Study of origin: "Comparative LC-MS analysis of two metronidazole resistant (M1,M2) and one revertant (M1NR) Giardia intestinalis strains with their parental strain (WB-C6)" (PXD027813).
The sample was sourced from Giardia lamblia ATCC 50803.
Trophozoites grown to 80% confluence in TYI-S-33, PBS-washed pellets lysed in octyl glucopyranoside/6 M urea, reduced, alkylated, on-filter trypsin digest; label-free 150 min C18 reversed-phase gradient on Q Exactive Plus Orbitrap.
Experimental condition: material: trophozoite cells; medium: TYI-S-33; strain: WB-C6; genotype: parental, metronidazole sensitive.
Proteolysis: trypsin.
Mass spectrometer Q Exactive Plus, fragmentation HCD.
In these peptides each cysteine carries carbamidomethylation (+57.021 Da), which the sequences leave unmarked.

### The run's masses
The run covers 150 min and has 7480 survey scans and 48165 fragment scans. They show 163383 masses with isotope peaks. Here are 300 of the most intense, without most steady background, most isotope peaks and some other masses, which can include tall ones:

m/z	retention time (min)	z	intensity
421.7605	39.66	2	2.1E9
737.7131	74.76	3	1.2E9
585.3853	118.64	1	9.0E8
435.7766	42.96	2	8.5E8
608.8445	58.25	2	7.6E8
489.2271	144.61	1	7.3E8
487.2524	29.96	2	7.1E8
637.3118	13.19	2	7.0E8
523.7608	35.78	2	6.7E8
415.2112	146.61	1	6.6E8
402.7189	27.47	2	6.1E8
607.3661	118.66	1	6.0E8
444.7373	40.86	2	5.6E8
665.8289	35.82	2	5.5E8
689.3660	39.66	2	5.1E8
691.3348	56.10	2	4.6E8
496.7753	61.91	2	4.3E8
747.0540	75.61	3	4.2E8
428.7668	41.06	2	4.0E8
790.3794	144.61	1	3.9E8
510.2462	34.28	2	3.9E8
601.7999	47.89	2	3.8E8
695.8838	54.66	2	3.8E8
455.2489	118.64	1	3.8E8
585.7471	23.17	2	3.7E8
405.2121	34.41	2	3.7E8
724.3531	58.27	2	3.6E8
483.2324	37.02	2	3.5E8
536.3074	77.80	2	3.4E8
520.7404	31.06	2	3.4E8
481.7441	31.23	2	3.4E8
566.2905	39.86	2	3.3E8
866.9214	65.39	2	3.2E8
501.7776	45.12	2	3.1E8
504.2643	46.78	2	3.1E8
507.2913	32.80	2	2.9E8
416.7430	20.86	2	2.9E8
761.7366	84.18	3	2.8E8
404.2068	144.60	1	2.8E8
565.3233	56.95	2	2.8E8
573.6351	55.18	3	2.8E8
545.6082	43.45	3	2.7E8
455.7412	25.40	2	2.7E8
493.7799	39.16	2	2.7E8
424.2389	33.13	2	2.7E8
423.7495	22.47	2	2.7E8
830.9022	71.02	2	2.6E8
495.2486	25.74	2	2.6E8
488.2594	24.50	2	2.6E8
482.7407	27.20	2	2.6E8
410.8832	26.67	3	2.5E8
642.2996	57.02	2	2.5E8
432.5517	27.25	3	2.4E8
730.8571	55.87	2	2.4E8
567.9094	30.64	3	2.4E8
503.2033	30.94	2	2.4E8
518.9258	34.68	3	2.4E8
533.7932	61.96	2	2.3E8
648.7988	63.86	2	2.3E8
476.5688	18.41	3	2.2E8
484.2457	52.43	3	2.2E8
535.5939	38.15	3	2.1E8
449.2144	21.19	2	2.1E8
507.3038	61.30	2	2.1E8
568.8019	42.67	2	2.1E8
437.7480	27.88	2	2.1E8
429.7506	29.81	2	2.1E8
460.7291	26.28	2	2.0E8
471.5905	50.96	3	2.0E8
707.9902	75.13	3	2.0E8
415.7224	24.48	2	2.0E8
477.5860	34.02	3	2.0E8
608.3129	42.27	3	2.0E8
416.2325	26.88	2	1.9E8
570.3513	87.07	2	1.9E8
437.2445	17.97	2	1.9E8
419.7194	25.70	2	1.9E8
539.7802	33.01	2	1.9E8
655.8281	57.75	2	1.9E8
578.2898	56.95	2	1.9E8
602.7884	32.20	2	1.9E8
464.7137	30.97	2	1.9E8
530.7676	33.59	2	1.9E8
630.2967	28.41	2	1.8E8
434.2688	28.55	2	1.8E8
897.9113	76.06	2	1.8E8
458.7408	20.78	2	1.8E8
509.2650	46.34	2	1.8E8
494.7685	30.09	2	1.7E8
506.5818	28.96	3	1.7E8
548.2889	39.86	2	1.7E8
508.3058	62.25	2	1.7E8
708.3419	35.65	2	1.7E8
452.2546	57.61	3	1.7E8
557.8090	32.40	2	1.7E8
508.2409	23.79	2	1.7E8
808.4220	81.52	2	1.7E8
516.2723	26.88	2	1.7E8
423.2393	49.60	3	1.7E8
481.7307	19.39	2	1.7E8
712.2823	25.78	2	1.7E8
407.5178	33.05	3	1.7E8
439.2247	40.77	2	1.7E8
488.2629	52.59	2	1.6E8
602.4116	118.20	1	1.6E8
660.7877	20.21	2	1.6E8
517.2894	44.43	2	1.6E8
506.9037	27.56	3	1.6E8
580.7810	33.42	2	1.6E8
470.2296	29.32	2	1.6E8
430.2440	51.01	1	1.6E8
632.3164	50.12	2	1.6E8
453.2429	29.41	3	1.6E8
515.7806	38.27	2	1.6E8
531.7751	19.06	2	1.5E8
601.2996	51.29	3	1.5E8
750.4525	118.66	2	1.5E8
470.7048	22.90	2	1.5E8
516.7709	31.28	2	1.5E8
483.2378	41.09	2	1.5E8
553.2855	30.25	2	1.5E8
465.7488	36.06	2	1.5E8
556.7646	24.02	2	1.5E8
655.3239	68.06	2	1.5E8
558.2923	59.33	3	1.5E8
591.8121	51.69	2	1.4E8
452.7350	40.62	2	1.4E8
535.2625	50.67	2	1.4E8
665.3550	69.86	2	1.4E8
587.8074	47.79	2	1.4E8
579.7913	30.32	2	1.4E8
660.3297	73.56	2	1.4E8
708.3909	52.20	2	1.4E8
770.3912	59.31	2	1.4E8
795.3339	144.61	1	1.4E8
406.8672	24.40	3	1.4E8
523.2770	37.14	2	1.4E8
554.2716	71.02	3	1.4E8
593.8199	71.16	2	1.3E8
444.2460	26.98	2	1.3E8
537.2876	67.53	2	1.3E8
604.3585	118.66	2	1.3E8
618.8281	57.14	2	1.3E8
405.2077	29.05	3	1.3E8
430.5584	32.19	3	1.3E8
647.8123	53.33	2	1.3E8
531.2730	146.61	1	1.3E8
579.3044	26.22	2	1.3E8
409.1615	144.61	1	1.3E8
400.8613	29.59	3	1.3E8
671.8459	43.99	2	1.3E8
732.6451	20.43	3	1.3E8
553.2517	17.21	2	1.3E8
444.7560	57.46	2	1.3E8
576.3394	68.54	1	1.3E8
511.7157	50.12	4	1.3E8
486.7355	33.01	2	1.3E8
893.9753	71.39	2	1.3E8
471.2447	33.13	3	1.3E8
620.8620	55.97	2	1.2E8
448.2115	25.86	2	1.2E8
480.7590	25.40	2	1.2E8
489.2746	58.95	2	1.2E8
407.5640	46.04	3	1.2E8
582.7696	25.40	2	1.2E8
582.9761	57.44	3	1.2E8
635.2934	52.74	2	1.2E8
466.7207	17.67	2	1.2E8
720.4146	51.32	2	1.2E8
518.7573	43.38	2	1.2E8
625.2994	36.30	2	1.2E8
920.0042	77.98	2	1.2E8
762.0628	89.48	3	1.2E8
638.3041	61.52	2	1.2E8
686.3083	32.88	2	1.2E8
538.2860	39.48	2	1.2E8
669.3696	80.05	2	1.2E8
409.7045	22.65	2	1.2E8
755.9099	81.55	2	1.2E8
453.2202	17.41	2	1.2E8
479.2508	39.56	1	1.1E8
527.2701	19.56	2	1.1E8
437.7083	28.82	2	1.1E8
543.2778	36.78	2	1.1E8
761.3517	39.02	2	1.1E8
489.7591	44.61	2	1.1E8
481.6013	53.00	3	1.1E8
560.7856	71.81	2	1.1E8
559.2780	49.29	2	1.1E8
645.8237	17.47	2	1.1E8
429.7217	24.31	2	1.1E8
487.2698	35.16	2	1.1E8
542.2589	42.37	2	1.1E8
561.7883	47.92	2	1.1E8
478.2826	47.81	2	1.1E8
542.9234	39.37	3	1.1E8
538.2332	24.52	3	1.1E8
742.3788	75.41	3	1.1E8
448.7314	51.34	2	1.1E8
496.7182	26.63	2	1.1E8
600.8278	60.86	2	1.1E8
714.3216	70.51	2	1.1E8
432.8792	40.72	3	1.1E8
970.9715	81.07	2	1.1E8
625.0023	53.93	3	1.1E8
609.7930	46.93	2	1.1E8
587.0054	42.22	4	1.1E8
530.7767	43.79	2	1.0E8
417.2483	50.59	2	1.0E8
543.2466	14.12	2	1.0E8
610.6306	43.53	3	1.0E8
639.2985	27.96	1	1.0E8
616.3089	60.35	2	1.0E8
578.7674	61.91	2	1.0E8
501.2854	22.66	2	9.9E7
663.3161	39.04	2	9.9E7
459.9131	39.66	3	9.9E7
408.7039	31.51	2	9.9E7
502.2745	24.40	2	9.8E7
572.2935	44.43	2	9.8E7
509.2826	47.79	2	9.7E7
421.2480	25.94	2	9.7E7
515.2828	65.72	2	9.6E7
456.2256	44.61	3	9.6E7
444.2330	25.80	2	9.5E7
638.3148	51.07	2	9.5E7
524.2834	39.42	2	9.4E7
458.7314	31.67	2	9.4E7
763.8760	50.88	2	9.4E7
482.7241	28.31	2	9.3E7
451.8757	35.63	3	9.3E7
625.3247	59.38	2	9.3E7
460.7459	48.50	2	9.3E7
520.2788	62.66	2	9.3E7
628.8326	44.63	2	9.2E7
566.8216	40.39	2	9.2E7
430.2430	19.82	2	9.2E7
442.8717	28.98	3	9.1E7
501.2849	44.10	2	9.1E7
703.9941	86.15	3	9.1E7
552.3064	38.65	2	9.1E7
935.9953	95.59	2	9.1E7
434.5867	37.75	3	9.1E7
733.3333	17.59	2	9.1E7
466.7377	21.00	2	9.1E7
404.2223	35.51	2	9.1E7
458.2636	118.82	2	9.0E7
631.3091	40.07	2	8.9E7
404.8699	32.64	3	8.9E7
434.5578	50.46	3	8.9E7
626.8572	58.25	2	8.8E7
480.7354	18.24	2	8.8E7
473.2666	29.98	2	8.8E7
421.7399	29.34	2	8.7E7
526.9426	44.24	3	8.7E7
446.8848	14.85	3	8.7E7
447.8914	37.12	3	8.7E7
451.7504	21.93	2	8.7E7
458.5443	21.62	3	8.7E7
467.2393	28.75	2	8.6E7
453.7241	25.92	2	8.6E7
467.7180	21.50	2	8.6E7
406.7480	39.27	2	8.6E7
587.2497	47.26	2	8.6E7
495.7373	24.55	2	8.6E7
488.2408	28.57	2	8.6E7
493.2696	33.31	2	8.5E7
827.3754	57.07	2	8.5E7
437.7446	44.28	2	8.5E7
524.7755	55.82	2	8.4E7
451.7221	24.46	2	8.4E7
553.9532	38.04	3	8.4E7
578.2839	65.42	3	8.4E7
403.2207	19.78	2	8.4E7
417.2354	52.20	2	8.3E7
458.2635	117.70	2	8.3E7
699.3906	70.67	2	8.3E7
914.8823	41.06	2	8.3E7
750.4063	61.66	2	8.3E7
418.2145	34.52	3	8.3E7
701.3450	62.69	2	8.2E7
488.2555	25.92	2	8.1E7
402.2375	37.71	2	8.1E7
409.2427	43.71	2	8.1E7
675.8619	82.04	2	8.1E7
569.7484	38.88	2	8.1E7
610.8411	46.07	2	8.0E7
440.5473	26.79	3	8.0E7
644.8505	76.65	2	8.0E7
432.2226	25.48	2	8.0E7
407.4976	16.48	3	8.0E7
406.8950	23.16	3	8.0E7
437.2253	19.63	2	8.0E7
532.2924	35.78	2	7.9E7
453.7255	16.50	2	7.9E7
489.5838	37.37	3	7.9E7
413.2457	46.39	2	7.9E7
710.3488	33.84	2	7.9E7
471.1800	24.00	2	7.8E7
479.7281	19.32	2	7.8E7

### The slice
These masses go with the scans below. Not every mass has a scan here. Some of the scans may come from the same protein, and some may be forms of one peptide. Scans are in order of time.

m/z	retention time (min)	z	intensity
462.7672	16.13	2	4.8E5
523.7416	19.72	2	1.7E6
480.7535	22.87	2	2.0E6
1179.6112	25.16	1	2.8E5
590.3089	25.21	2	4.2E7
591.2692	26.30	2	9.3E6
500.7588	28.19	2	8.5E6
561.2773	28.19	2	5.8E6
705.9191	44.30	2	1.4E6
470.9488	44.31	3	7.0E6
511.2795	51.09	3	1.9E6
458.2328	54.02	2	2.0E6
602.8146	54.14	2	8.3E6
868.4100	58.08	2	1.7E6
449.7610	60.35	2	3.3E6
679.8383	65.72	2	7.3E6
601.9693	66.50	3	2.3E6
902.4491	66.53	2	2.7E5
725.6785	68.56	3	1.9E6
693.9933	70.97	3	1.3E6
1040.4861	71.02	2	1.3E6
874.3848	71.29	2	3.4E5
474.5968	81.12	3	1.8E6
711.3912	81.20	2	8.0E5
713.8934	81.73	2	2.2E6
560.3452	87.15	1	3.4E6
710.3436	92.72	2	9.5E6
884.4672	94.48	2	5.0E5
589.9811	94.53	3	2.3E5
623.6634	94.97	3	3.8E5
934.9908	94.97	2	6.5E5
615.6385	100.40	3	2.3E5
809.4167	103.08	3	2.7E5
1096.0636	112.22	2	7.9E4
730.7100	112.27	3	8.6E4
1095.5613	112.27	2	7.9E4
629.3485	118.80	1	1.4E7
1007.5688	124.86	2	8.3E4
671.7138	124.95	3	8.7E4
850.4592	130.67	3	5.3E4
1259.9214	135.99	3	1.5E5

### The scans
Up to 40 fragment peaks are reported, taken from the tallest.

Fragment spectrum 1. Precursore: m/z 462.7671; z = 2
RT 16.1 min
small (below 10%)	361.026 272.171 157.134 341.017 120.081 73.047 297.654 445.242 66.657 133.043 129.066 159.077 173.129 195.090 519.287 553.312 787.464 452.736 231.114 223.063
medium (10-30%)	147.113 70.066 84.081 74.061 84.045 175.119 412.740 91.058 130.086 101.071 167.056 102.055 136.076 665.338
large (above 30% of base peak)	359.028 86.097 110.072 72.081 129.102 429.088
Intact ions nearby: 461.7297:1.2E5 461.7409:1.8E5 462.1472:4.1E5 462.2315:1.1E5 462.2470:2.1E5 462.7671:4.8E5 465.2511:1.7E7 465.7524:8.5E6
Fragment matches:
m/z 147.113: y1
m/z 787.464: y8
m/z 195.090: b2
m/z 297.654: b6 2+
m/z 665.338: b7
m/z 129.102: y1-H2O
m/z 130.086: y1-NH3
m/z 84.045: imm. Q-NH3
m/z 84.081: imm. K-NH3
m/z 86.097: imm. L/I
m/z 101.071: imm. Q
m/z 110.072: imm. H
Likeliest peptide: HGASLQAIK 0.99
Protein: H/ACA ribonucleoprotein complex subunit 2 (GL50803_0011287, A8BMJ0)

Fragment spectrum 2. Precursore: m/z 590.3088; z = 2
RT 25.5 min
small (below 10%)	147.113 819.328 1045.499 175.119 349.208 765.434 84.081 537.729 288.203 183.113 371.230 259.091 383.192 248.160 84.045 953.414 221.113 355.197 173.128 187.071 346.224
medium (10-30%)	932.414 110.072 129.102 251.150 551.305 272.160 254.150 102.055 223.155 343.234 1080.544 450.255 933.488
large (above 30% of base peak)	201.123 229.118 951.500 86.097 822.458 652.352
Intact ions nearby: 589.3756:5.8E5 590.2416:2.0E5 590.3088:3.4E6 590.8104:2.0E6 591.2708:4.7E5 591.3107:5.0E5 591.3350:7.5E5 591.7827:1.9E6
Fragment matches:
m/z 147.113: y1
m/z 248.160: y2
m/z 349.208: y3
m/z 450.255: y4
m/z 551.305: y5
m/z 652.352: y6
m/z 765.434: y7
m/z 822.458: y8
m/z 951.500: y9
m/z 1080.544: y10
m/z 229.118: b2
m/z 129.102: y1-H2O
m/z 933.488: y9-H2O
m/z 201.123: a2
m/z 187.071: int EG
m/z 254.150: int GLT-H2O
m/z 259.091: int EE
m/z 272.160: int GLT
m/z 84.045: imm. E-H2O
m/z 84.081: imm. K-NH3
m/z 86.097: imm. L/I
m/z 102.055: imm. E
Likeliest peptide: VEEGLTTTTTK 0.99
Protein: Lipid binding protein (GL50803_005800, A0A644F1D4)

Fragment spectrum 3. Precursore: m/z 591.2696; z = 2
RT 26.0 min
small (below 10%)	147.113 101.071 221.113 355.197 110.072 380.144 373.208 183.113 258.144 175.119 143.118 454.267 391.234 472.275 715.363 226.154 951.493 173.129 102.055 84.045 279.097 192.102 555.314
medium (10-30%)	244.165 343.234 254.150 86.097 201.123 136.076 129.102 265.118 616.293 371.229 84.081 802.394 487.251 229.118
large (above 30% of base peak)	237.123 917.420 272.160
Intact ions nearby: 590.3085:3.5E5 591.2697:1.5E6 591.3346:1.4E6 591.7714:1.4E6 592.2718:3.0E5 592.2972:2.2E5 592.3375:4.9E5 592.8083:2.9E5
Fragment matches:
m/z 147.113: y1
m/z 244.165: y2
m/z 373.208: y3
m/z 487.251: y5
m/z 616.293: y6
m/z 715.363: y7
m/z 802.394: y8
m/z 917.420: y9
m/z 265.118: b2
m/z 380.144: b3
m/z 129.102: y1-H2O
m/z 226.154: y2-H2O
m/z 355.197: y3-H2O
m/z 237.123: a2
m/z 201.123: int VE-CO
m/z 229.118: int VE
m/z 279.097: int YD
m/z 84.045: imm. E-H2O
m/z 84.081: imm. K-NH3
m/z 102.055: imm. E
m/z 136.076: imm. Y
Likeliest peptide: TYDSVEGGEPK 0.99
Protein: Lipid binding protein (GL50803_005800, A0A644F1D4)

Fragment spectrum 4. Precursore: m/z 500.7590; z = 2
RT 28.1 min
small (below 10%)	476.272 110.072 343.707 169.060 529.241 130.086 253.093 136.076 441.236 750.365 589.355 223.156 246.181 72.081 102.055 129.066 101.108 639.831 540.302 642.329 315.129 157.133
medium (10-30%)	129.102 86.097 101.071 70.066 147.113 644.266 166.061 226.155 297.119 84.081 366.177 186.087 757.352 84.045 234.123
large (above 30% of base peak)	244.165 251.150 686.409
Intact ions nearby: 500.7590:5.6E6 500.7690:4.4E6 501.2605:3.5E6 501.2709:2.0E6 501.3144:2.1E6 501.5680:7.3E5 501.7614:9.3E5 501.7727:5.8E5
Fragment matches:
m/z 147.113: y1
m/z 244.165: y2
m/z 750.365: y6
m/z 251.150: b2
m/z 366.177: b3
m/z 529.241: b4
m/z 642.329: b5
m/z 757.352: b6
m/z 129.102: y1-H2O
m/z 130.086: y1-NH3
m/z 226.155: y2-H2O
m/z 223.156: a2
m/z 253.093: int HD
m/z 70.066: imm. P
m/z 84.081: imm. K-NH3
m/z 86.097: imm. L/I
m/z 101.108: imm. K
m/z 110.072: imm. H
m/z 136.076: imm. Y
Likeliest peptide: IHDYIDPK 0.99
Protein: Lipid binding protein (GL50803_005800, A0A644F1D4)
Likely interfering peptide: EGQPLTEVK/2 at m/z 500.77, with y2 246.181, b3 315.129, y4 476.272, y5 589.355, y6 686.409

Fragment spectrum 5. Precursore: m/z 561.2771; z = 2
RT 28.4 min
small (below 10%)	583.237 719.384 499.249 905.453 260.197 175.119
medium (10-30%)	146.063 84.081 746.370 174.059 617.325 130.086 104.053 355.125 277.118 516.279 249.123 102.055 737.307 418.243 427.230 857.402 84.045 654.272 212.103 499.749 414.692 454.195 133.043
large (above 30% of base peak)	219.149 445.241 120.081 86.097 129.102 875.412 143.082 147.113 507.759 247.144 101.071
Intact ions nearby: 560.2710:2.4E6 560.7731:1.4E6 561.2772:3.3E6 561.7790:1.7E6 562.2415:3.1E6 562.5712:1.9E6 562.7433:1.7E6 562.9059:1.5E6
Fragment matches:
m/z 147.113: y1
m/z 445.241: y5
m/z 516.279: y6
m/z 617.325: y7
m/z 746.370: y8
m/z 875.412: y9
m/z 247.144: b2
m/z 129.102: y1-H2O
m/z 130.086: y1-NH3
m/z 427.230: y5-H2O
m/z 499.249: y6-NH3
m/z 857.402: y9-H2O
m/z 219.149: a2
m/z 249.123: int FE-CO
m/z 277.118: int FE
m/z 84.045: imm. E-H2O
m/z 84.081: imm. K-NH3
m/z 102.055: imm. E
m/z 120.081: imm. F
Likeliest peptide: VFEETAPGSGK 0.99
Protein: Lipid binding protein (GL50803_005800, A0A644F1D4)

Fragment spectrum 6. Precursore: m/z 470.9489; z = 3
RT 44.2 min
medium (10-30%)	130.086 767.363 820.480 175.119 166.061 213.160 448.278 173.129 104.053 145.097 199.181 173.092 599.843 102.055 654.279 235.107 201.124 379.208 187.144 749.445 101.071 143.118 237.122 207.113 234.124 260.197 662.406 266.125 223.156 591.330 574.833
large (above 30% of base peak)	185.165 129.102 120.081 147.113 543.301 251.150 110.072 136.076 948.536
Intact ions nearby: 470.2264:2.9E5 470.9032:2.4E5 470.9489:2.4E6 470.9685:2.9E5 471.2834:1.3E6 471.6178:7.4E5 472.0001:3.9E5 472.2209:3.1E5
Fragment matches:
m/z 147.113: y1
m/z 260.197: y2
m/z 448.278: y4
m/z 820.480: y8
m/z 948.536: y9
m/z 543.301: y10 2+
m/z 599.843: y11 2+
m/z 213.160: b2
m/z 129.102: y1-H2O
m/z 130.086: y1-NH3
m/z 591.330: y11-NH3 2+
m/z 185.165: a2
m/z 173.129: int SI-CO
m/z 201.124: int SI
m/z 223.156: int IH-CO
m/z 251.150: int IH
m/z 266.125: int HQ
m/z 379.208: int IHQ
m/z 101.071: imm. Q
m/z 110.072: imm. H
Likeliest peptide: VIIHQASTLTSIK 0.99
Protein: Lipid binding protein (GL50803_005800, A0A644F1D4)

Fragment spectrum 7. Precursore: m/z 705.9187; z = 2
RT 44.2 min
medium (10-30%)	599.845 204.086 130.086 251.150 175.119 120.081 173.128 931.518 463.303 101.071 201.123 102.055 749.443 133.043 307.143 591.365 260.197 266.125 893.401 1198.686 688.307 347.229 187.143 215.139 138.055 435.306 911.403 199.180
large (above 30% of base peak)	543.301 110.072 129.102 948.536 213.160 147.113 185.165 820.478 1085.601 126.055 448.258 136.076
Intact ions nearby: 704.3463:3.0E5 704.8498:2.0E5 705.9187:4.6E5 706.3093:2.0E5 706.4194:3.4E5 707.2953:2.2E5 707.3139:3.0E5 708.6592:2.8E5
Same neutral mass as scan 6, at another charge and at about the same time. Recurring here: that scan's b2, y1, y2, y8, y9, y10 2+ and y11 2+.
Fragment matches:
m/z 147.113: y1
m/z 260.197: y2
m/z 347.229: y3
m/z 820.478: y8
m/z 948.536: y9
m/z 1085.601: y10
m/z 543.301: y10 2+
m/z 1198.686: y11
m/z 599.845: y11 2+
m/z 213.160: b2
m/z 463.303: b4
m/z 591.365: b5
m/z 129.102: y1-H2O
m/z 130.086: y1-NH3
m/z 931.518: y9-NH3
m/z 185.165: a2
m/z 435.306: a4
m/z 173.128: int SI-CO
m/z 187.143: int TL-CO
m/z 201.123: int SI
m/z 215.139: int TL
m/z 251.150: int IH
m/z 266.125: int HQ
m/z 101.071: imm. Q
m/z 110.072: imm. H
Likeliest peptide: VIIHQASTLTSIK 0.99
Protein: Lipid binding protein (GL50803_005800, A0A644F1D4)

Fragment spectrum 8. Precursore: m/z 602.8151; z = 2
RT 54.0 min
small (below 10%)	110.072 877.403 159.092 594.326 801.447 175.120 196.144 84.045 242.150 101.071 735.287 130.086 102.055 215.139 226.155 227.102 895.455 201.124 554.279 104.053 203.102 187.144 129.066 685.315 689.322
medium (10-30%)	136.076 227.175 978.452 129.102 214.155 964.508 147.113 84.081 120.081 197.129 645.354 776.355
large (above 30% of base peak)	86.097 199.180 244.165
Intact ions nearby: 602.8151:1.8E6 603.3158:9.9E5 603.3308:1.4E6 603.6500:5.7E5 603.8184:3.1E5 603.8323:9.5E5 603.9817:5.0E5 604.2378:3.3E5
Fragment matches:
m/z 147.113: y1
m/z 244.165: y2
m/z 689.322: y6
m/z 776.355: y7
m/z 877.403: y8
m/z 978.452: y9
m/z 227.175: b2
m/z 129.102: y1-H2O
m/z 130.086: y1-NH3
m/z 226.155: y2-H2O
m/z 199.180: a2
m/z 187.144: int LT-CO
m/z 197.129: int LT-H2O
m/z 203.102: int TT
m/z 215.139: int LT
m/z 84.081: imm. K-NH3
m/z 86.097: imm. L/I
m/z 159.092: imm. W
Likeliest peptide: LLTTSSWGDPK 0.99
Protein: Lipid binding protein (GL50803_005800, A0A644F1D4)

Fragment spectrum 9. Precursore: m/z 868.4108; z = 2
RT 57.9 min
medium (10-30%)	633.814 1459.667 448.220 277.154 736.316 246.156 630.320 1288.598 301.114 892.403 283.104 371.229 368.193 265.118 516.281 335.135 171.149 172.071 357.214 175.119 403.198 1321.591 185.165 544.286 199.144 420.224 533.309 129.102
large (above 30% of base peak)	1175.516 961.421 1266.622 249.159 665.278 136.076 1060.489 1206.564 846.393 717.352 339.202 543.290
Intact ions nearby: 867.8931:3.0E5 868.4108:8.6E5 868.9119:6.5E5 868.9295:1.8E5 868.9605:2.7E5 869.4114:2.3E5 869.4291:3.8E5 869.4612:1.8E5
Fragment matches:
m/z 175.119: y1
m/z 246.156: y2
m/z 543.290: y5
m/z 630.320: y6
m/z 717.352: y7
m/z 846.393: y8
m/z 961.421: y9
m/z 1060.489: y10
m/z 1175.516: y11
m/z 1288.598: y12
m/z 1459.667: y14
m/z 277.154: b2
m/z 448.220: b4
m/z 249.159: a2
m/z 420.224: a4
m/z 172.071: int GN
m/z 335.135: int YGN
m/z 136.076: imm. Y
Likeliest peptide: LYGNIDVDESSPAEAR 0.99
Protein: Lipid binding protein (GL50803_005800, A0A644F1D4)

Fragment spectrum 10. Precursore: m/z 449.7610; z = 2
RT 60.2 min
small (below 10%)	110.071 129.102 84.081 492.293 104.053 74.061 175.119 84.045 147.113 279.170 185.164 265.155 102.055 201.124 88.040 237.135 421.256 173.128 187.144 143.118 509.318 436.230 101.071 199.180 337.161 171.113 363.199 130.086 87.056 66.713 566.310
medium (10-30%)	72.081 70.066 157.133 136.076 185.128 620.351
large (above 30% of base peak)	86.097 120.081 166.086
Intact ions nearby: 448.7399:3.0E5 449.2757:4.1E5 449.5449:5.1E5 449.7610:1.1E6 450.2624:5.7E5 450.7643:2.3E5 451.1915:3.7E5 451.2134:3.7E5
Fragment matches:
m/z 166.086: y1
m/z 279.170: y2
m/z 185.128: b2
m/z 421.256: b4
m/z 492.293: b5
m/z 620.351: b6
m/z 157.133: a2
m/z 237.135: int VH
m/z 337.161: int HAQ
m/z 436.230: int VHAQ
m/z 72.081: imm. V
m/z 84.045: imm. Q-NH3
m/z 86.097: imm. L/I
m/z 101.071: imm. Q
m/z 110.071: imm. H
m/z 120.081: imm. F
Likeliest peptide: AIVHAQLF 0.95
Protein: Lipid binding protein (GL50803_005800, A0A644F1D4)

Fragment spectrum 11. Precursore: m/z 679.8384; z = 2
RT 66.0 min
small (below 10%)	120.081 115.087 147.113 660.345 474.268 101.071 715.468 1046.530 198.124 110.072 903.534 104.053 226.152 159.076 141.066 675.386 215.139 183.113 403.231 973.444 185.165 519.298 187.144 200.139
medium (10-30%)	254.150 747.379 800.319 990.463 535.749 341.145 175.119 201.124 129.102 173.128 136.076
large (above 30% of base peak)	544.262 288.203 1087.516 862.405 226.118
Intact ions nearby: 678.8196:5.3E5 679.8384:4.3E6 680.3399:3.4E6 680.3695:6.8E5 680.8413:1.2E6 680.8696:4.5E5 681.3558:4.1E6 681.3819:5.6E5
Fragment matches:
m/z 175.119: y1
m/z 288.203: y2
m/z 403.231: y3
m/z 474.268: y4
m/z 660.345: y5
m/z 747.379: y6
m/z 862.405: y7
m/z 990.463: y8
m/z 1087.516: y9
m/z 544.262: y9 2+
m/z 159.076: b2
m/z 973.444: y8-NH3
m/z 535.749: y9-NH3 2+
m/z 141.066: b2-H2O
m/z 254.150: b3-H2O
m/z 187.144: int TI-CO
m/z 198.124: int PQ-CO
m/z 215.139: int TI
m/z 226.118: int PQ
m/z 341.145: int PQD
m/z 101.071: imm. Q
Likeliest peptide: GTIPQDSWADIR 0.99
Protein: Lipid binding protein (GL50803_005800, A0A644F1D4)

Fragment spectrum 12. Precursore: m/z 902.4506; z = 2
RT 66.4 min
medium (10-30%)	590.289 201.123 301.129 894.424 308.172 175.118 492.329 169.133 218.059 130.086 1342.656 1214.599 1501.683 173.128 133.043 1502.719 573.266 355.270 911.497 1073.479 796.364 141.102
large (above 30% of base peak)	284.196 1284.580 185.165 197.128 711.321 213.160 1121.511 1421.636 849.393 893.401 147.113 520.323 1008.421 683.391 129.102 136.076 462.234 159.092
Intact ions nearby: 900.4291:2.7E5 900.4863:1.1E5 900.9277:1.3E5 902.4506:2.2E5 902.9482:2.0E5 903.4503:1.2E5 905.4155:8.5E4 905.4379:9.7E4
Fragment matches:
m/z 147.113: y1
m/z 462.234: y3
m/z 590.289: y4
m/z 893.401: y7
m/z 1008.421: y8
m/z 1121.511: y9
m/z 1284.580: y10
m/z 1421.636: y11
m/z 711.321: y11 2+
m/z 796.364: y13 2+
m/z 213.160: b2
m/z 284.196: b3
m/z 520.323: b5
m/z 683.391: b6
m/z 911.497: b8
m/z 1214.599: b11
m/z 1342.656: b12
m/z 129.102: y1-H2O
m/z 130.086: y1-NH3
m/z 573.266: y4-NH3
m/z 1502.719: y12-H2O
m/z 185.165: a2
m/z 492.329: a5
m/z 301.129: int HY
m/z 308.172: int AVH
m/z 136.076: imm. Y
m/z 159.092: imm. W
Likeliest peptide: VIAVHYLDSTDQWEK 0.99
Protein: Complement C3 (C3, Q2UVX4, Bos taurus), a common contaminant

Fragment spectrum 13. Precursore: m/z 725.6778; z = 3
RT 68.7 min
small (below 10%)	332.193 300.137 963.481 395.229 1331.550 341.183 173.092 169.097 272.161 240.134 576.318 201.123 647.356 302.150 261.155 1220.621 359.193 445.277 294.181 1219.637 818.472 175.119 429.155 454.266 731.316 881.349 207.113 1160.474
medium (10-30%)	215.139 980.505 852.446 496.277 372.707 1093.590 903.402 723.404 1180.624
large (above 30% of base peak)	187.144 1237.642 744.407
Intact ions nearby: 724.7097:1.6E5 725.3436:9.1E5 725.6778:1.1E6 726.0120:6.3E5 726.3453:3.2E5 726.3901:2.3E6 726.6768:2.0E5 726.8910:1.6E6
Fragment matches:
m/z 261.155: y2
m/z 332.193: y3
m/z 445.277: y4
m/z 576.318: y5
m/z 647.356: y6
m/z 744.407: y7
m/z 372.707: y7 2+
m/z 173.092: b2
m/z 903.402: b8
m/z 1331.550: b12
m/z 302.150: b3-H2O
m/z 300.137: int PAM
m/z 429.155: int PCGN
Likeliest peptide: ATFMVHTDPCGNVPAMIANK at M+1 0.99
Protein: Lipid binding protein (GL50803_005800, A0A644F1D4)

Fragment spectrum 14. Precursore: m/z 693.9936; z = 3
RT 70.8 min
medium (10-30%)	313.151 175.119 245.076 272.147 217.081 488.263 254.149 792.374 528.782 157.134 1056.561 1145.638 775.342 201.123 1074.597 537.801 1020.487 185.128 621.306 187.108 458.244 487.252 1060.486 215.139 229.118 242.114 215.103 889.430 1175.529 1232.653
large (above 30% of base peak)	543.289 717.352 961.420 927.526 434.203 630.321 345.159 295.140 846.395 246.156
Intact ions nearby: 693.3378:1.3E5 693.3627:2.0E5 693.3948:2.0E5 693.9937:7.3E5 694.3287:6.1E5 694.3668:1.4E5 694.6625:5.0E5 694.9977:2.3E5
Relative to scan 9, the neutral mass is about 344.15 Da heavier. The peaks in common include that scan's y1, y2, y5, y6, y7, y8, y9 and y10. Moved by the same mass: that scan's b2 to 621.306 (b5 here), b4 to 792.374 (b7 here).
Fragment matches:
m/z 175.119: y1
m/z 246.156: y2
m/z 543.289: y5
m/z 272.147: y5 2+
m/z 630.321: y6
m/z 717.352: y7
m/z 846.395: y8
m/z 961.420: y9
m/z 1060.486: y10
m/z 185.128: b2
m/z 345.159: b3
m/z 458.244: b4
m/z 621.306: b5
m/z 792.374: b7
m/z 1020.487: b9
m/z 775.342: b7-NH3
m/z 157.134: a2
m/z 187.108: int DV-CO
m/z 201.123: int ID-CO
m/z 215.103: int DV
m/z 217.081: int ES
m/z 229.118: int ID
m/z 245.076: int DE
Likeliest peptide: IACLYGNIDVDESSPAEAR 0.99
Protein: Lipid binding protein (GL50803_005800, A0A644F1D4)

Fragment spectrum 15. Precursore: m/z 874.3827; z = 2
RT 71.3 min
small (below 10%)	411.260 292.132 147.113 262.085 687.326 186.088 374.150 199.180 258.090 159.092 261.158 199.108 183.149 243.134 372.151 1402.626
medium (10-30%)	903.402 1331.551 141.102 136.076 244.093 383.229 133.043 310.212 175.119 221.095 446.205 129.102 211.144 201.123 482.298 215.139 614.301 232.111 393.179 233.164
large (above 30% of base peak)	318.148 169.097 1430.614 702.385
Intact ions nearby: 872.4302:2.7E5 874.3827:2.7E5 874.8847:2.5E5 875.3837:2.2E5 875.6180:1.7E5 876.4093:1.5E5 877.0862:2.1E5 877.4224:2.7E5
Fragment matches:
m/z 221.095: y2
m/z 318.148: y3
m/z 687.326: b6
m/z 903.402: b8
m/z 1331.551: b12
m/z 1430.614: b13
m/z 1402.626: a13
m/z 133.043: imm. C(cam)
Likeliest peptide: ATFMVHTDPCGNVPAM 0.85; else other 0.15
Protein: Lipid binding protein (GL50803_005800, A0A644F1D4)

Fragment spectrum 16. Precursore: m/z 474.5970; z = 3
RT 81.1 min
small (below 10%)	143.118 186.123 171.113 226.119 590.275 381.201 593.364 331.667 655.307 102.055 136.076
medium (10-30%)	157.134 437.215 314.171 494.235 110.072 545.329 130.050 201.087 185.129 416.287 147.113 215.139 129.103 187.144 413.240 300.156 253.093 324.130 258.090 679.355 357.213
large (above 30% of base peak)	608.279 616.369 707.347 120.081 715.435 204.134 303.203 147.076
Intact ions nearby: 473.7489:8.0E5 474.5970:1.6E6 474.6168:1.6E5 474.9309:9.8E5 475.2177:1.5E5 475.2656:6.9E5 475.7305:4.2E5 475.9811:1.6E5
Fragment matches:
m/z 147.113: y1
m/z 204.134: y2
m/z 303.203: y3
m/z 416.287: y4
m/z 545.329: y5
m/z 616.369: y6
m/z 715.435: y7
m/z 253.093: b2
m/z 324.130: b3
m/z 437.215: b4
m/z 494.235: b5
m/z 608.279: b6
m/z 707.347: b7
m/z 129.103: y1-H2O
m/z 186.123: y2-H2O
m/z 679.355: a7
m/z 143.118: int LG-CO
m/z 157.134: int AL-CO
m/z 171.113: int LG
m/z 185.129: int AL
m/z 201.087: int AE
m/z 300.156: int DAL
m/z 314.171: int AEI
m/z 413.240: int VAEI
m/z 102.055: imm. E
m/z 110.072: imm. H
Likeliest peptide: HDALGNVVAEIVGK 0.99
Protein: H/ACA ribonucleoprotein complex subunit 2 (GL50803_0011287, A8BMJ0)

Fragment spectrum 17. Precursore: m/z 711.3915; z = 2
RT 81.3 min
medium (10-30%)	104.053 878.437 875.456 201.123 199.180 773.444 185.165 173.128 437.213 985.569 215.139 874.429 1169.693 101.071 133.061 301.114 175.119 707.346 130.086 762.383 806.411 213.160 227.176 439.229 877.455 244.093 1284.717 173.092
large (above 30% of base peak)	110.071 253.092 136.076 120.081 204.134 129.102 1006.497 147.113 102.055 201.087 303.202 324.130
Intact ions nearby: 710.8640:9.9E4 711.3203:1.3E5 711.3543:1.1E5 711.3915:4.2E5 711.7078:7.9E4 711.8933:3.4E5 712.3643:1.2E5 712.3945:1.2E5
Same neutral mass as scan 16, in a different charge state and at about the same time. The peaks in common include scan 16's b2, b3, b4, b7, y1, y2 and y3.
Fragment matches:
m/z 147.113: y1
m/z 204.134: y2
m/z 303.202: y3
m/z 985.569: y10
m/z 1169.693: y12
m/z 1284.717: y13
m/z 253.092: b2
m/z 324.130: b3
m/z 437.213: b4
m/z 707.346: b7
m/z 806.411: b8
m/z 877.455: b9
m/z 439.229: b9 2+
m/z 1006.497: b10
m/z 129.102: y1-H2O
m/z 130.086: y1-NH3
m/z 173.092: int AE-CO
m/z 185.165: int IV-CO
m/z 201.087: int AE
m/z 213.160: int IV
m/z 102.055: imm. E
m/z 110.071: imm. H
Likeliest peptide: HDALGNVVAEIVGK 0.99
Protein: H/ACA ribonucleoprotein complex subunit 2 (GL50803_0011287, A8BMJ0)

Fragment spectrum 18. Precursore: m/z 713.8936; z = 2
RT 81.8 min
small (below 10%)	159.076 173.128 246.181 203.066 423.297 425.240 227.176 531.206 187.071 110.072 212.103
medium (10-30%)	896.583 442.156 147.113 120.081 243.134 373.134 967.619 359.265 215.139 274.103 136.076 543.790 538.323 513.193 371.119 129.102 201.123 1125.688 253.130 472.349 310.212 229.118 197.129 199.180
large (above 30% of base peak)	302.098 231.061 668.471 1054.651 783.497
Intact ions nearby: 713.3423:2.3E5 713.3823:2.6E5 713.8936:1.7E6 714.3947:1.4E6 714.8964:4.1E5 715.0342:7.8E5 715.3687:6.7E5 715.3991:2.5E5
Fragment matches:
m/z 147.113: y1
m/z 246.181: y2
m/z 359.265: y3
m/z 472.349: y4
m/z 668.471: y6
m/z 783.497: y7
m/z 896.583: y8
m/z 967.619: y9
m/z 1054.651: y10
m/z 1125.688: y11
m/z 231.061: b2
m/z 302.098: b3
m/z 373.134: b4
m/z 531.206: b6
m/z 129.102: y1-H2O
m/z 442.156: b5-H2O
m/z 513.193: b6-H2O
m/z 203.066: a2
m/z 274.103: a3
m/z 159.076: int AS
m/z 187.071: int DA
m/z 197.129: int PV
m/z 199.180: int IL-CO
m/z 201.123: int ID-CO
m/z 227.176: int IL
m/z 229.118: int ID
m/z 310.212: int PVI
m/z 423.297: int PVIL
m/z 425.240: int IDPV
Likeliest peptide: DDAASAIDPVILVK 0.99
Protein: L-serine dehydratase (GL50803_0024662, A8BBC6)

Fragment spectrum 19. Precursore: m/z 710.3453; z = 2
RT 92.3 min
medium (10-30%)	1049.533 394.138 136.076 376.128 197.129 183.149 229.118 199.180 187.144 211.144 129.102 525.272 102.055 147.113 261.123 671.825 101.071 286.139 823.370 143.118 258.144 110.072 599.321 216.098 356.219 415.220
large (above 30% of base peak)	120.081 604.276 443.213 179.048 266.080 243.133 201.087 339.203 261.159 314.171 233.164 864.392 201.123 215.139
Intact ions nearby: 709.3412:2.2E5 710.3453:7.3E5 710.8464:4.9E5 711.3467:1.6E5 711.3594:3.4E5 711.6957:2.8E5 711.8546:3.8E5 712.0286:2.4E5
Fragment matches:
m/z 179.048: y1
m/z 266.080: y2
m/z 394.138: y3
m/z 604.276: y5
m/z 864.392: y7
m/z 201.087: b2
m/z 314.171: b3
m/z 443.213: b4
m/z 376.128: y3-H2O
m/z 415.220: a4
m/z 339.203: int PIQ
m/z 356.219: int LEI
m/z 599.321: int PYPIQ
m/z 101.071: imm. Q
m/z 102.055: imm. E
m/z 136.076: imm. Y
Likeliest peptide: AELEIPYPIQSC 0.99
Protein: Lipid binding protein (GL50803_005800, A0A644F1D4)

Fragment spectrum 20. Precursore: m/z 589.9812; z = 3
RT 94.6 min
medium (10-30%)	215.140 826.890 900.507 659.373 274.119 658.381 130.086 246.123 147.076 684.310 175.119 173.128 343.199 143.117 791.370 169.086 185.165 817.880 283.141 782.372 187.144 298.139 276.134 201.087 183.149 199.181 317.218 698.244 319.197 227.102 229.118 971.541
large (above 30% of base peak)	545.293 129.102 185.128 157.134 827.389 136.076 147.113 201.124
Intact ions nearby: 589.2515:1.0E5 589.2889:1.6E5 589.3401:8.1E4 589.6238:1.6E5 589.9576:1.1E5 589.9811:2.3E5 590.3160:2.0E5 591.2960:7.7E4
Fragment matches:
m/z 147.113: y1
m/z 319.197: y3
m/z 545.293: y5
m/z 658.381: y6
m/z 900.507: y8
m/z 971.541: y9
m/z 274.119: b2
m/z 684.310: b6
m/z 129.102: y1-H2O
m/z 130.086: y1-NH3
m/z 246.123: a2
m/z 283.141: int PAN
m/z 298.139: int PEA
Likeliest peptide: SWQPANLAEIIPEATK 0.99
Protein: Lipid binding protein (GL50803_005800, A0A644F1D4)

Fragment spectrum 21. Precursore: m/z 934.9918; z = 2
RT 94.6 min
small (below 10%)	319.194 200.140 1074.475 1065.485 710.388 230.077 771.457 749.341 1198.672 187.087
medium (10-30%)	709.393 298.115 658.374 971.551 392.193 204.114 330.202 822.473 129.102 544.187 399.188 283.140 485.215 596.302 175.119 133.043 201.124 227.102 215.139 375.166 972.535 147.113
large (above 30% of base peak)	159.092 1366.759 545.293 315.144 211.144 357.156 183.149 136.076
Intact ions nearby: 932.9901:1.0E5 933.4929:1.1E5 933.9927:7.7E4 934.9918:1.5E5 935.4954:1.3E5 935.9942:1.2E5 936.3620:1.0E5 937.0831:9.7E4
Against scan 20, the neutral mass is about 101.05 Da heavier. Recurring here: scan 20's y1, y3, y5, y6 and y9. Shifted by that mass: scan 20's b2 to 375.166 (b3 here).
Fragment matches:
m/z 147.113: y1
m/z 319.194: y3
m/z 545.293: y5
m/z 658.374: y6
m/z 771.457: y7
m/z 971.551: y9
m/z 1198.672: y11
m/z 1366.759: y13
m/z 375.166: b3
m/z 129.102: y1-H2O
m/z 357.156: b3-H2O
m/z 485.215: b4-H2O
m/z 183.149: int IP-CO
m/z 211.144: int IP
m/z 227.102: int PE
m/z 283.140: int PAN
m/z 315.144: int WQ
m/z 399.188: int PEAT
m/z 596.302: int PANLAE
m/z 159.092: imm. W
Likeliest peptide: TSWQPANLAEIIPEATK 0.99
Protein: Lipid binding protein (GL50803_005800, A0A644F1D4)

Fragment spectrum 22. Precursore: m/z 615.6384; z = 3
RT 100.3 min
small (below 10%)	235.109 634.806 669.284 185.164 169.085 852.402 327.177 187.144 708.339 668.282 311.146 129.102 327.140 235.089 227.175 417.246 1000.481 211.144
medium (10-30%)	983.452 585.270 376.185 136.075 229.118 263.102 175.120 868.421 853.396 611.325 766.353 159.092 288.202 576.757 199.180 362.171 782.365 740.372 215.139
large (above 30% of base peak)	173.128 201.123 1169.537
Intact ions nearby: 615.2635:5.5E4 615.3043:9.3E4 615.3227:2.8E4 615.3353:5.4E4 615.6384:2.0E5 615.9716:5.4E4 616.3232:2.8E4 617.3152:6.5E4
Fragment matches:
m/z 175.120: y1
m/z 288.202: y2
m/z 417.246: y3
m/z 611.325: y5
m/z 740.372: y6
m/z 868.421: y7
m/z 983.452: y8
m/z 1169.537: y9
m/z 585.270: y9 2+
m/z 634.806: y10 2+
m/z 708.339: y11 2+
m/z 201.123: b2
m/z 362.171: y6-NH3 2+
m/z 576.757: y9-NH3 2+
m/z 173.128: a2
m/z 199.180: int LL-CO
m/z 227.175: int LL
m/z 229.118: int LD
m/z 235.109: int DF-CO
m/z 263.102: int DF
m/z 376.185: int LDF
m/z 159.092: imm. W
Likeliest peptide: SLLDFVWDQEGHELR at M+1 0.99
Protein: L-serine dehydratase (GL50803_0024662, A8BBC6)

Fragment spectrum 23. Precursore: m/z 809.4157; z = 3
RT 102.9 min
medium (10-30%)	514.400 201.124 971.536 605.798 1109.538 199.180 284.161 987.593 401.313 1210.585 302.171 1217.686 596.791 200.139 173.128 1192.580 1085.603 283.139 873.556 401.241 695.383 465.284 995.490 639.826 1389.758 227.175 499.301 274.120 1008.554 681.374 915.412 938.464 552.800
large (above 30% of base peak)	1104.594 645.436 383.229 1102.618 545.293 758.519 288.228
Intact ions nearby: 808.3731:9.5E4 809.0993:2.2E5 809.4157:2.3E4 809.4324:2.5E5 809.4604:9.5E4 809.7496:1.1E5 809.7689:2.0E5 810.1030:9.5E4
Fragment matches:
m/z 545.293: y5
m/z 971.536: y9
m/z 274.120: b2
m/z 302.171: y3-NH3
m/z 915.412: b8-NH3
m/z 1210.585: b11-H2O
Likeliest peptide: LCVANTSWQPANLAEIIPEATK 0.60; else other 0.40
Protein: Lipid binding protein (GL50803_005800, A0A644F1D4), if the peptide is right

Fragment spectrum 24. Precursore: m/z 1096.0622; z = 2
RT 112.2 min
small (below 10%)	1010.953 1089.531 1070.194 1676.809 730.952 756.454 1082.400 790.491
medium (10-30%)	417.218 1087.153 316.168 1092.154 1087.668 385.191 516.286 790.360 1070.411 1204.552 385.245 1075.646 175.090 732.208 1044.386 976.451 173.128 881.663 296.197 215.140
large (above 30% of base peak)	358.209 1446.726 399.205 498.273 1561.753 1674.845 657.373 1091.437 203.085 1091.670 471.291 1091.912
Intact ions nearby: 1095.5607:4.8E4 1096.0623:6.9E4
Fragment matches:
m/z 358.209: y3
m/z 471.291: y4
m/z 657.373: y5
m/z 1446.726: y12
m/z 1561.753: y13
m/z 1674.845: y14
m/z 203.085: b2
m/z 316.168: b3
m/z 417.218: b4
m/z 516.286: b5
m/z 399.205: b4-H2O
m/z 498.273: b5-H2O
m/z 175.090: a2
m/z 215.140: int LT
Likeliest peptide: AMLTVLDPESTEFVWLPNK at M+1 0.99
Protein: L-serine dehydratase (GL50803_0024662, A8BBC6)

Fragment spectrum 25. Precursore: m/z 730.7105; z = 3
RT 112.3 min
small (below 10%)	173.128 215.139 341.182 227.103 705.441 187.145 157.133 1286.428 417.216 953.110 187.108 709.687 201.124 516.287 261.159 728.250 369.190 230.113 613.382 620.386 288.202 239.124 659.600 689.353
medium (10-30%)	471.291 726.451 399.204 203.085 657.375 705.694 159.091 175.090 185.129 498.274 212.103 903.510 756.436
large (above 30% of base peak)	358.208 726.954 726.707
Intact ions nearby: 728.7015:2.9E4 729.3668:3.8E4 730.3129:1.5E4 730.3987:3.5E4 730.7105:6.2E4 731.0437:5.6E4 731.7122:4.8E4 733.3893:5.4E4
Fragment matches:
m/z 261.159: y2
m/z 358.208: y3
m/z 471.291: y4
m/z 657.375: y5
m/z 756.436: y6
m/z 903.510: y7
m/z 203.085: b2
m/z 417.216: b4
m/z 516.287: b5
m/z 341.182: y3-NH3
m/z 399.204: b4-H2O
m/z 498.274: b5-H2O
m/z 175.090: a2
m/z 173.128: int TV-CO
m/z 187.145: int LT-CO
m/z 201.124: int TV
m/z 212.103: int PN
m/z 215.139: int LT
m/z 227.103: int PE
m/z 159.091: imm. W
Likeliest peptide: AMLTVLDPESTEFVWLPNK 0.99
Protein: L-serine dehydratase (GL50803_0024662, A8BBC6)

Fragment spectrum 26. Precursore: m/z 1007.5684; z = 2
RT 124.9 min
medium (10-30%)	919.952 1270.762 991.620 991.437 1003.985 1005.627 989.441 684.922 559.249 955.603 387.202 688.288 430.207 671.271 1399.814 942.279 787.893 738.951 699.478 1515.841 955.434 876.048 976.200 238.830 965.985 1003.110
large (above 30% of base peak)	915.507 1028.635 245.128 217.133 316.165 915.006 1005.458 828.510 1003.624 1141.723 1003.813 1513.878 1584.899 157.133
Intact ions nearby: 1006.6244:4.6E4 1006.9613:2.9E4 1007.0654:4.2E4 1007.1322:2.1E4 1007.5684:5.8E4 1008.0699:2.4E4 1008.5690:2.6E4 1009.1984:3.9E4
Fragment matches:
m/z 699.478: y6
m/z 828.510: y7
m/z 1028.635: y9
m/z 1141.723: y10
m/z 1270.762: y11
m/z 1399.814: y12
m/z 1584.899: y14
m/z 915.006: y16 2+
m/z 157.133: a2
m/z 316.165: int PFA
m/z 430.207: int PFAN
m/z 559.249: int PFANE
m/z 915.507: y16 2+ isotope
Likeliest peptide: AIPFANEELSLELLNLVK at M+1 0.90
Protein: H/ACA ribonucleoprotein complex subunit 2 (GL50803_0011287, A8BMJ0)

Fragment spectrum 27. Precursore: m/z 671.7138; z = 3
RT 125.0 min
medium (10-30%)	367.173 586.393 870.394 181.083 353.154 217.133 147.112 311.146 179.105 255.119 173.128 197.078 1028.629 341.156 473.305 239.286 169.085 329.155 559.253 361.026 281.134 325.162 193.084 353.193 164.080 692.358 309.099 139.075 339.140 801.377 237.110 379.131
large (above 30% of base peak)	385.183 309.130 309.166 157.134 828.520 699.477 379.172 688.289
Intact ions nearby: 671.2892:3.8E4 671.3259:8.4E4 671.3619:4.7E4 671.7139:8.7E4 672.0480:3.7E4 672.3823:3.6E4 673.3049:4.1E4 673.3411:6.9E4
Fragment matches:
m/z 147.112: y1
m/z 473.305: y4
m/z 586.393: y5
m/z 699.477: y6
m/z 828.520: y7
m/z 1028.629: y9
m/z 157.134: a2
m/z 559.253: int PFANE
m/z 688.289: int PFANEE
Likeliest peptide: AIPFANEELSLELLNLVK 0.90
Protein: H/ACA ribonucleoprotein complex subunit 2 (GL50803_0011287, A8BMJ0)

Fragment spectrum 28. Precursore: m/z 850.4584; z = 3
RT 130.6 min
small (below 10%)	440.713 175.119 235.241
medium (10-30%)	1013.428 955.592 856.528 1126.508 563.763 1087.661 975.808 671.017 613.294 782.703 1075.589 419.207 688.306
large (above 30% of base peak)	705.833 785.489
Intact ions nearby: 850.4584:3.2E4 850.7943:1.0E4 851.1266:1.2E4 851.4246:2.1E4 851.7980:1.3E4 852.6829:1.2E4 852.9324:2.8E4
Fragment matches:
m/z 785.489: y8
m/z 856.528: y9
m/z 955.592: y10
m/z 1013.428: b8
m/z 1126.508: b9
m/z 563.763: b9 2+
m/z 613.294: b10 2+
m/z 705.833: b12 2+
Likeliest peptide: HYDLPEEELVNALAVAGIIGNIAK 0.90
Protein: L-serine dehydratase (GL50803_0024662, A8BBC6)

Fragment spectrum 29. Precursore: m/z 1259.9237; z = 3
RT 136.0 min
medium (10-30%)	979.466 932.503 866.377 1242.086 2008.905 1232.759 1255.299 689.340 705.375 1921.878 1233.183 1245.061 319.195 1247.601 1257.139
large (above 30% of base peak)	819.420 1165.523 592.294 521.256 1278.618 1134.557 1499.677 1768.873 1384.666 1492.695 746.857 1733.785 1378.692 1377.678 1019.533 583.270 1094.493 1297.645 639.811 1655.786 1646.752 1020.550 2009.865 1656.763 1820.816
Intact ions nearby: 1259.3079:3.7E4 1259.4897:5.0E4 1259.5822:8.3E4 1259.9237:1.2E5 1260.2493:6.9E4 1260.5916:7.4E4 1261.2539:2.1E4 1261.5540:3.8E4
Fragment matches: no ion series assigned
Likeliest peptide: unassigned

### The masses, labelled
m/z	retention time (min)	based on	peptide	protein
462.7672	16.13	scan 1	HGASLQAIK	H/ACA ribonucleoprotein complex subunit 2 (A8BMJ0)
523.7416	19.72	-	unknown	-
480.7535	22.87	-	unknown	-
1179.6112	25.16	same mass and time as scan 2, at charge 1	VEEGLTTTTTK	Lipid binding protein (A0A644F1D4)
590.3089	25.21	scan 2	VEEGLTTTTTK	Lipid binding protein (A0A644F1D4)
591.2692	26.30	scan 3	TYDSVEGGEPK	Lipid binding protein (A0A644F1D4)
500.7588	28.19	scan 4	IHDYIDPK	Lipid binding protein (A0A644F1D4)
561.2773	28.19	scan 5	VFEETAPGSGK	Lipid binding protein (A0A644F1D4)
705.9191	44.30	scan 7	VIIHQASTLTSIK	Lipid binding protein (A0A644F1D4)
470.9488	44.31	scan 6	VIIHQASTLTSIK	Lipid binding protein (A0A644F1D4)
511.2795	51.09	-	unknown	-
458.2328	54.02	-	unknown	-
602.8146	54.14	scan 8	LLTTSSWGDPK	Lipid binding protein (A0A644F1D4)
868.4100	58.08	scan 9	LYGNIDVDESSPAEAR	Lipid binding protein (A0A644F1D4)
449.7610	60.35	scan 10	AIVHAQLF	Lipid binding protein (A0A644F1D4)
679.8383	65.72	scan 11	GTIPQDSWADIR	Lipid binding protein (A0A644F1D4)
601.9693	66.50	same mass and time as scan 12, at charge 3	VIAVHYLDSTDQWEK	C3 of Bos taurus, a contaminant
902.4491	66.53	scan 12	VIAVHYLDSTDQWEK	C3 of Bos taurus, a contaminant
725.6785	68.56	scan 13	ATFMVHTDPCGNVPAMIANK at M+1	Lipid binding protein (A0A644F1D4)
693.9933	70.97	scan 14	IACLYGNIDVDESSPAEAR	Lipid binding protein (A0A644F1D4)
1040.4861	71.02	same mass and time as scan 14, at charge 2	IACLYGNIDVDESSPAEAR	Lipid binding protein (A0A644F1D4)
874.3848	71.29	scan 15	ATFMVHTDPCGNVPAM	Lipid binding protein (A0A644F1D4)
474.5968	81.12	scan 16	HDALGNVVAEIVGK	H/ACA ribonucleoprotein complex subunit 2 (A8BMJ0)
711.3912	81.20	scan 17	HDALGNVVAEIVGK	H/ACA ribonucleoprotein complex subunit 2 (A8BMJ0)
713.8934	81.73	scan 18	DDAASAIDPVILVK	L-serine dehydratase (A8BBC6)
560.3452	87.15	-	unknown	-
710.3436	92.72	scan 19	AELEIPYPIQSC	Lipid binding protein (A0A644F1D4)
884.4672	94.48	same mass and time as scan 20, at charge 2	SWQPANLAEIIPEATK	Lipid binding protein (A0A644F1D4)
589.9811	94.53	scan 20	SWQPANLAEIIPEATK	Lipid binding protein (A0A644F1D4)
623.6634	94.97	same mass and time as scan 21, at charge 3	TSWQPANLAEIIPEATK	Lipid binding protein (A0A644F1D4)
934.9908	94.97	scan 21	TSWQPANLAEIIPEATK	Lipid binding protein (A0A644F1D4)
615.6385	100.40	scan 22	SLLDFVWDQEGHELR at M+1	L-serine dehydratase (A8BBC6)
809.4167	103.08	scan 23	LCVANTSWQPANLAEIIPEATK (uncertain)	Lipid binding protein (A0A644F1D4), if the peptide is right
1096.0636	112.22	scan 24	AMLTVLDPESTEFVWLPNK at M+1	L-serine dehydratase (A8BBC6)
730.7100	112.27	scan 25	AMLTVLDPESTEFVWLPNK	L-serine dehydratase (A8BBC6)
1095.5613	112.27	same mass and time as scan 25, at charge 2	AMLTVLDPESTEFVWLPNK	L-serine dehydratase (A8BBC6)
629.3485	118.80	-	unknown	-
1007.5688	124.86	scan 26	AIPFANEELSLELLNLVK at M+1	H/ACA ribonucleoprotein complex subunit 2 (A8BMJ0)
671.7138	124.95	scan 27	AIPFANEELSLELLNLVK	H/ACA ribonucleoprotein complex subunit 2 (A8BMJ0)
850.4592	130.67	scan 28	HYDLPEEELVNALAVAGIIGNIAK	L-serine dehydratase (A8BBC6)
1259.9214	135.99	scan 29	unknown	-

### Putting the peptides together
- Scans 1, 16, 17, 26 and 27: 3 peptides of H/ACA ribonucleoprotein complex subunit 2 (GL50803_0011287, A8BMJ0). These scans cover residues 7-33 and 104-117 of its 122 residues.
- Scans 2, 3, 4, 5, 6, 7, 8, 9, 10, 11, 13, 14, 15, 19, 20 and 21: 15 peptides of Lipid binding protein (GL50803_005800, A0A644F1D4). These scans cover residues 6-17, 30-51, 62-92, 114-132, 178-194, 201-219 and 222-254 of its 262 residues. Scan 23 may belong here too.
- Scans 18, 22, 24, 25 and 28: 4 peptides of L-serine dehydratase (GL50803_0024662, A8BBC6). These scans cover residues 119-137, 229-243, 349-372 and 410-423 of its 525 residues.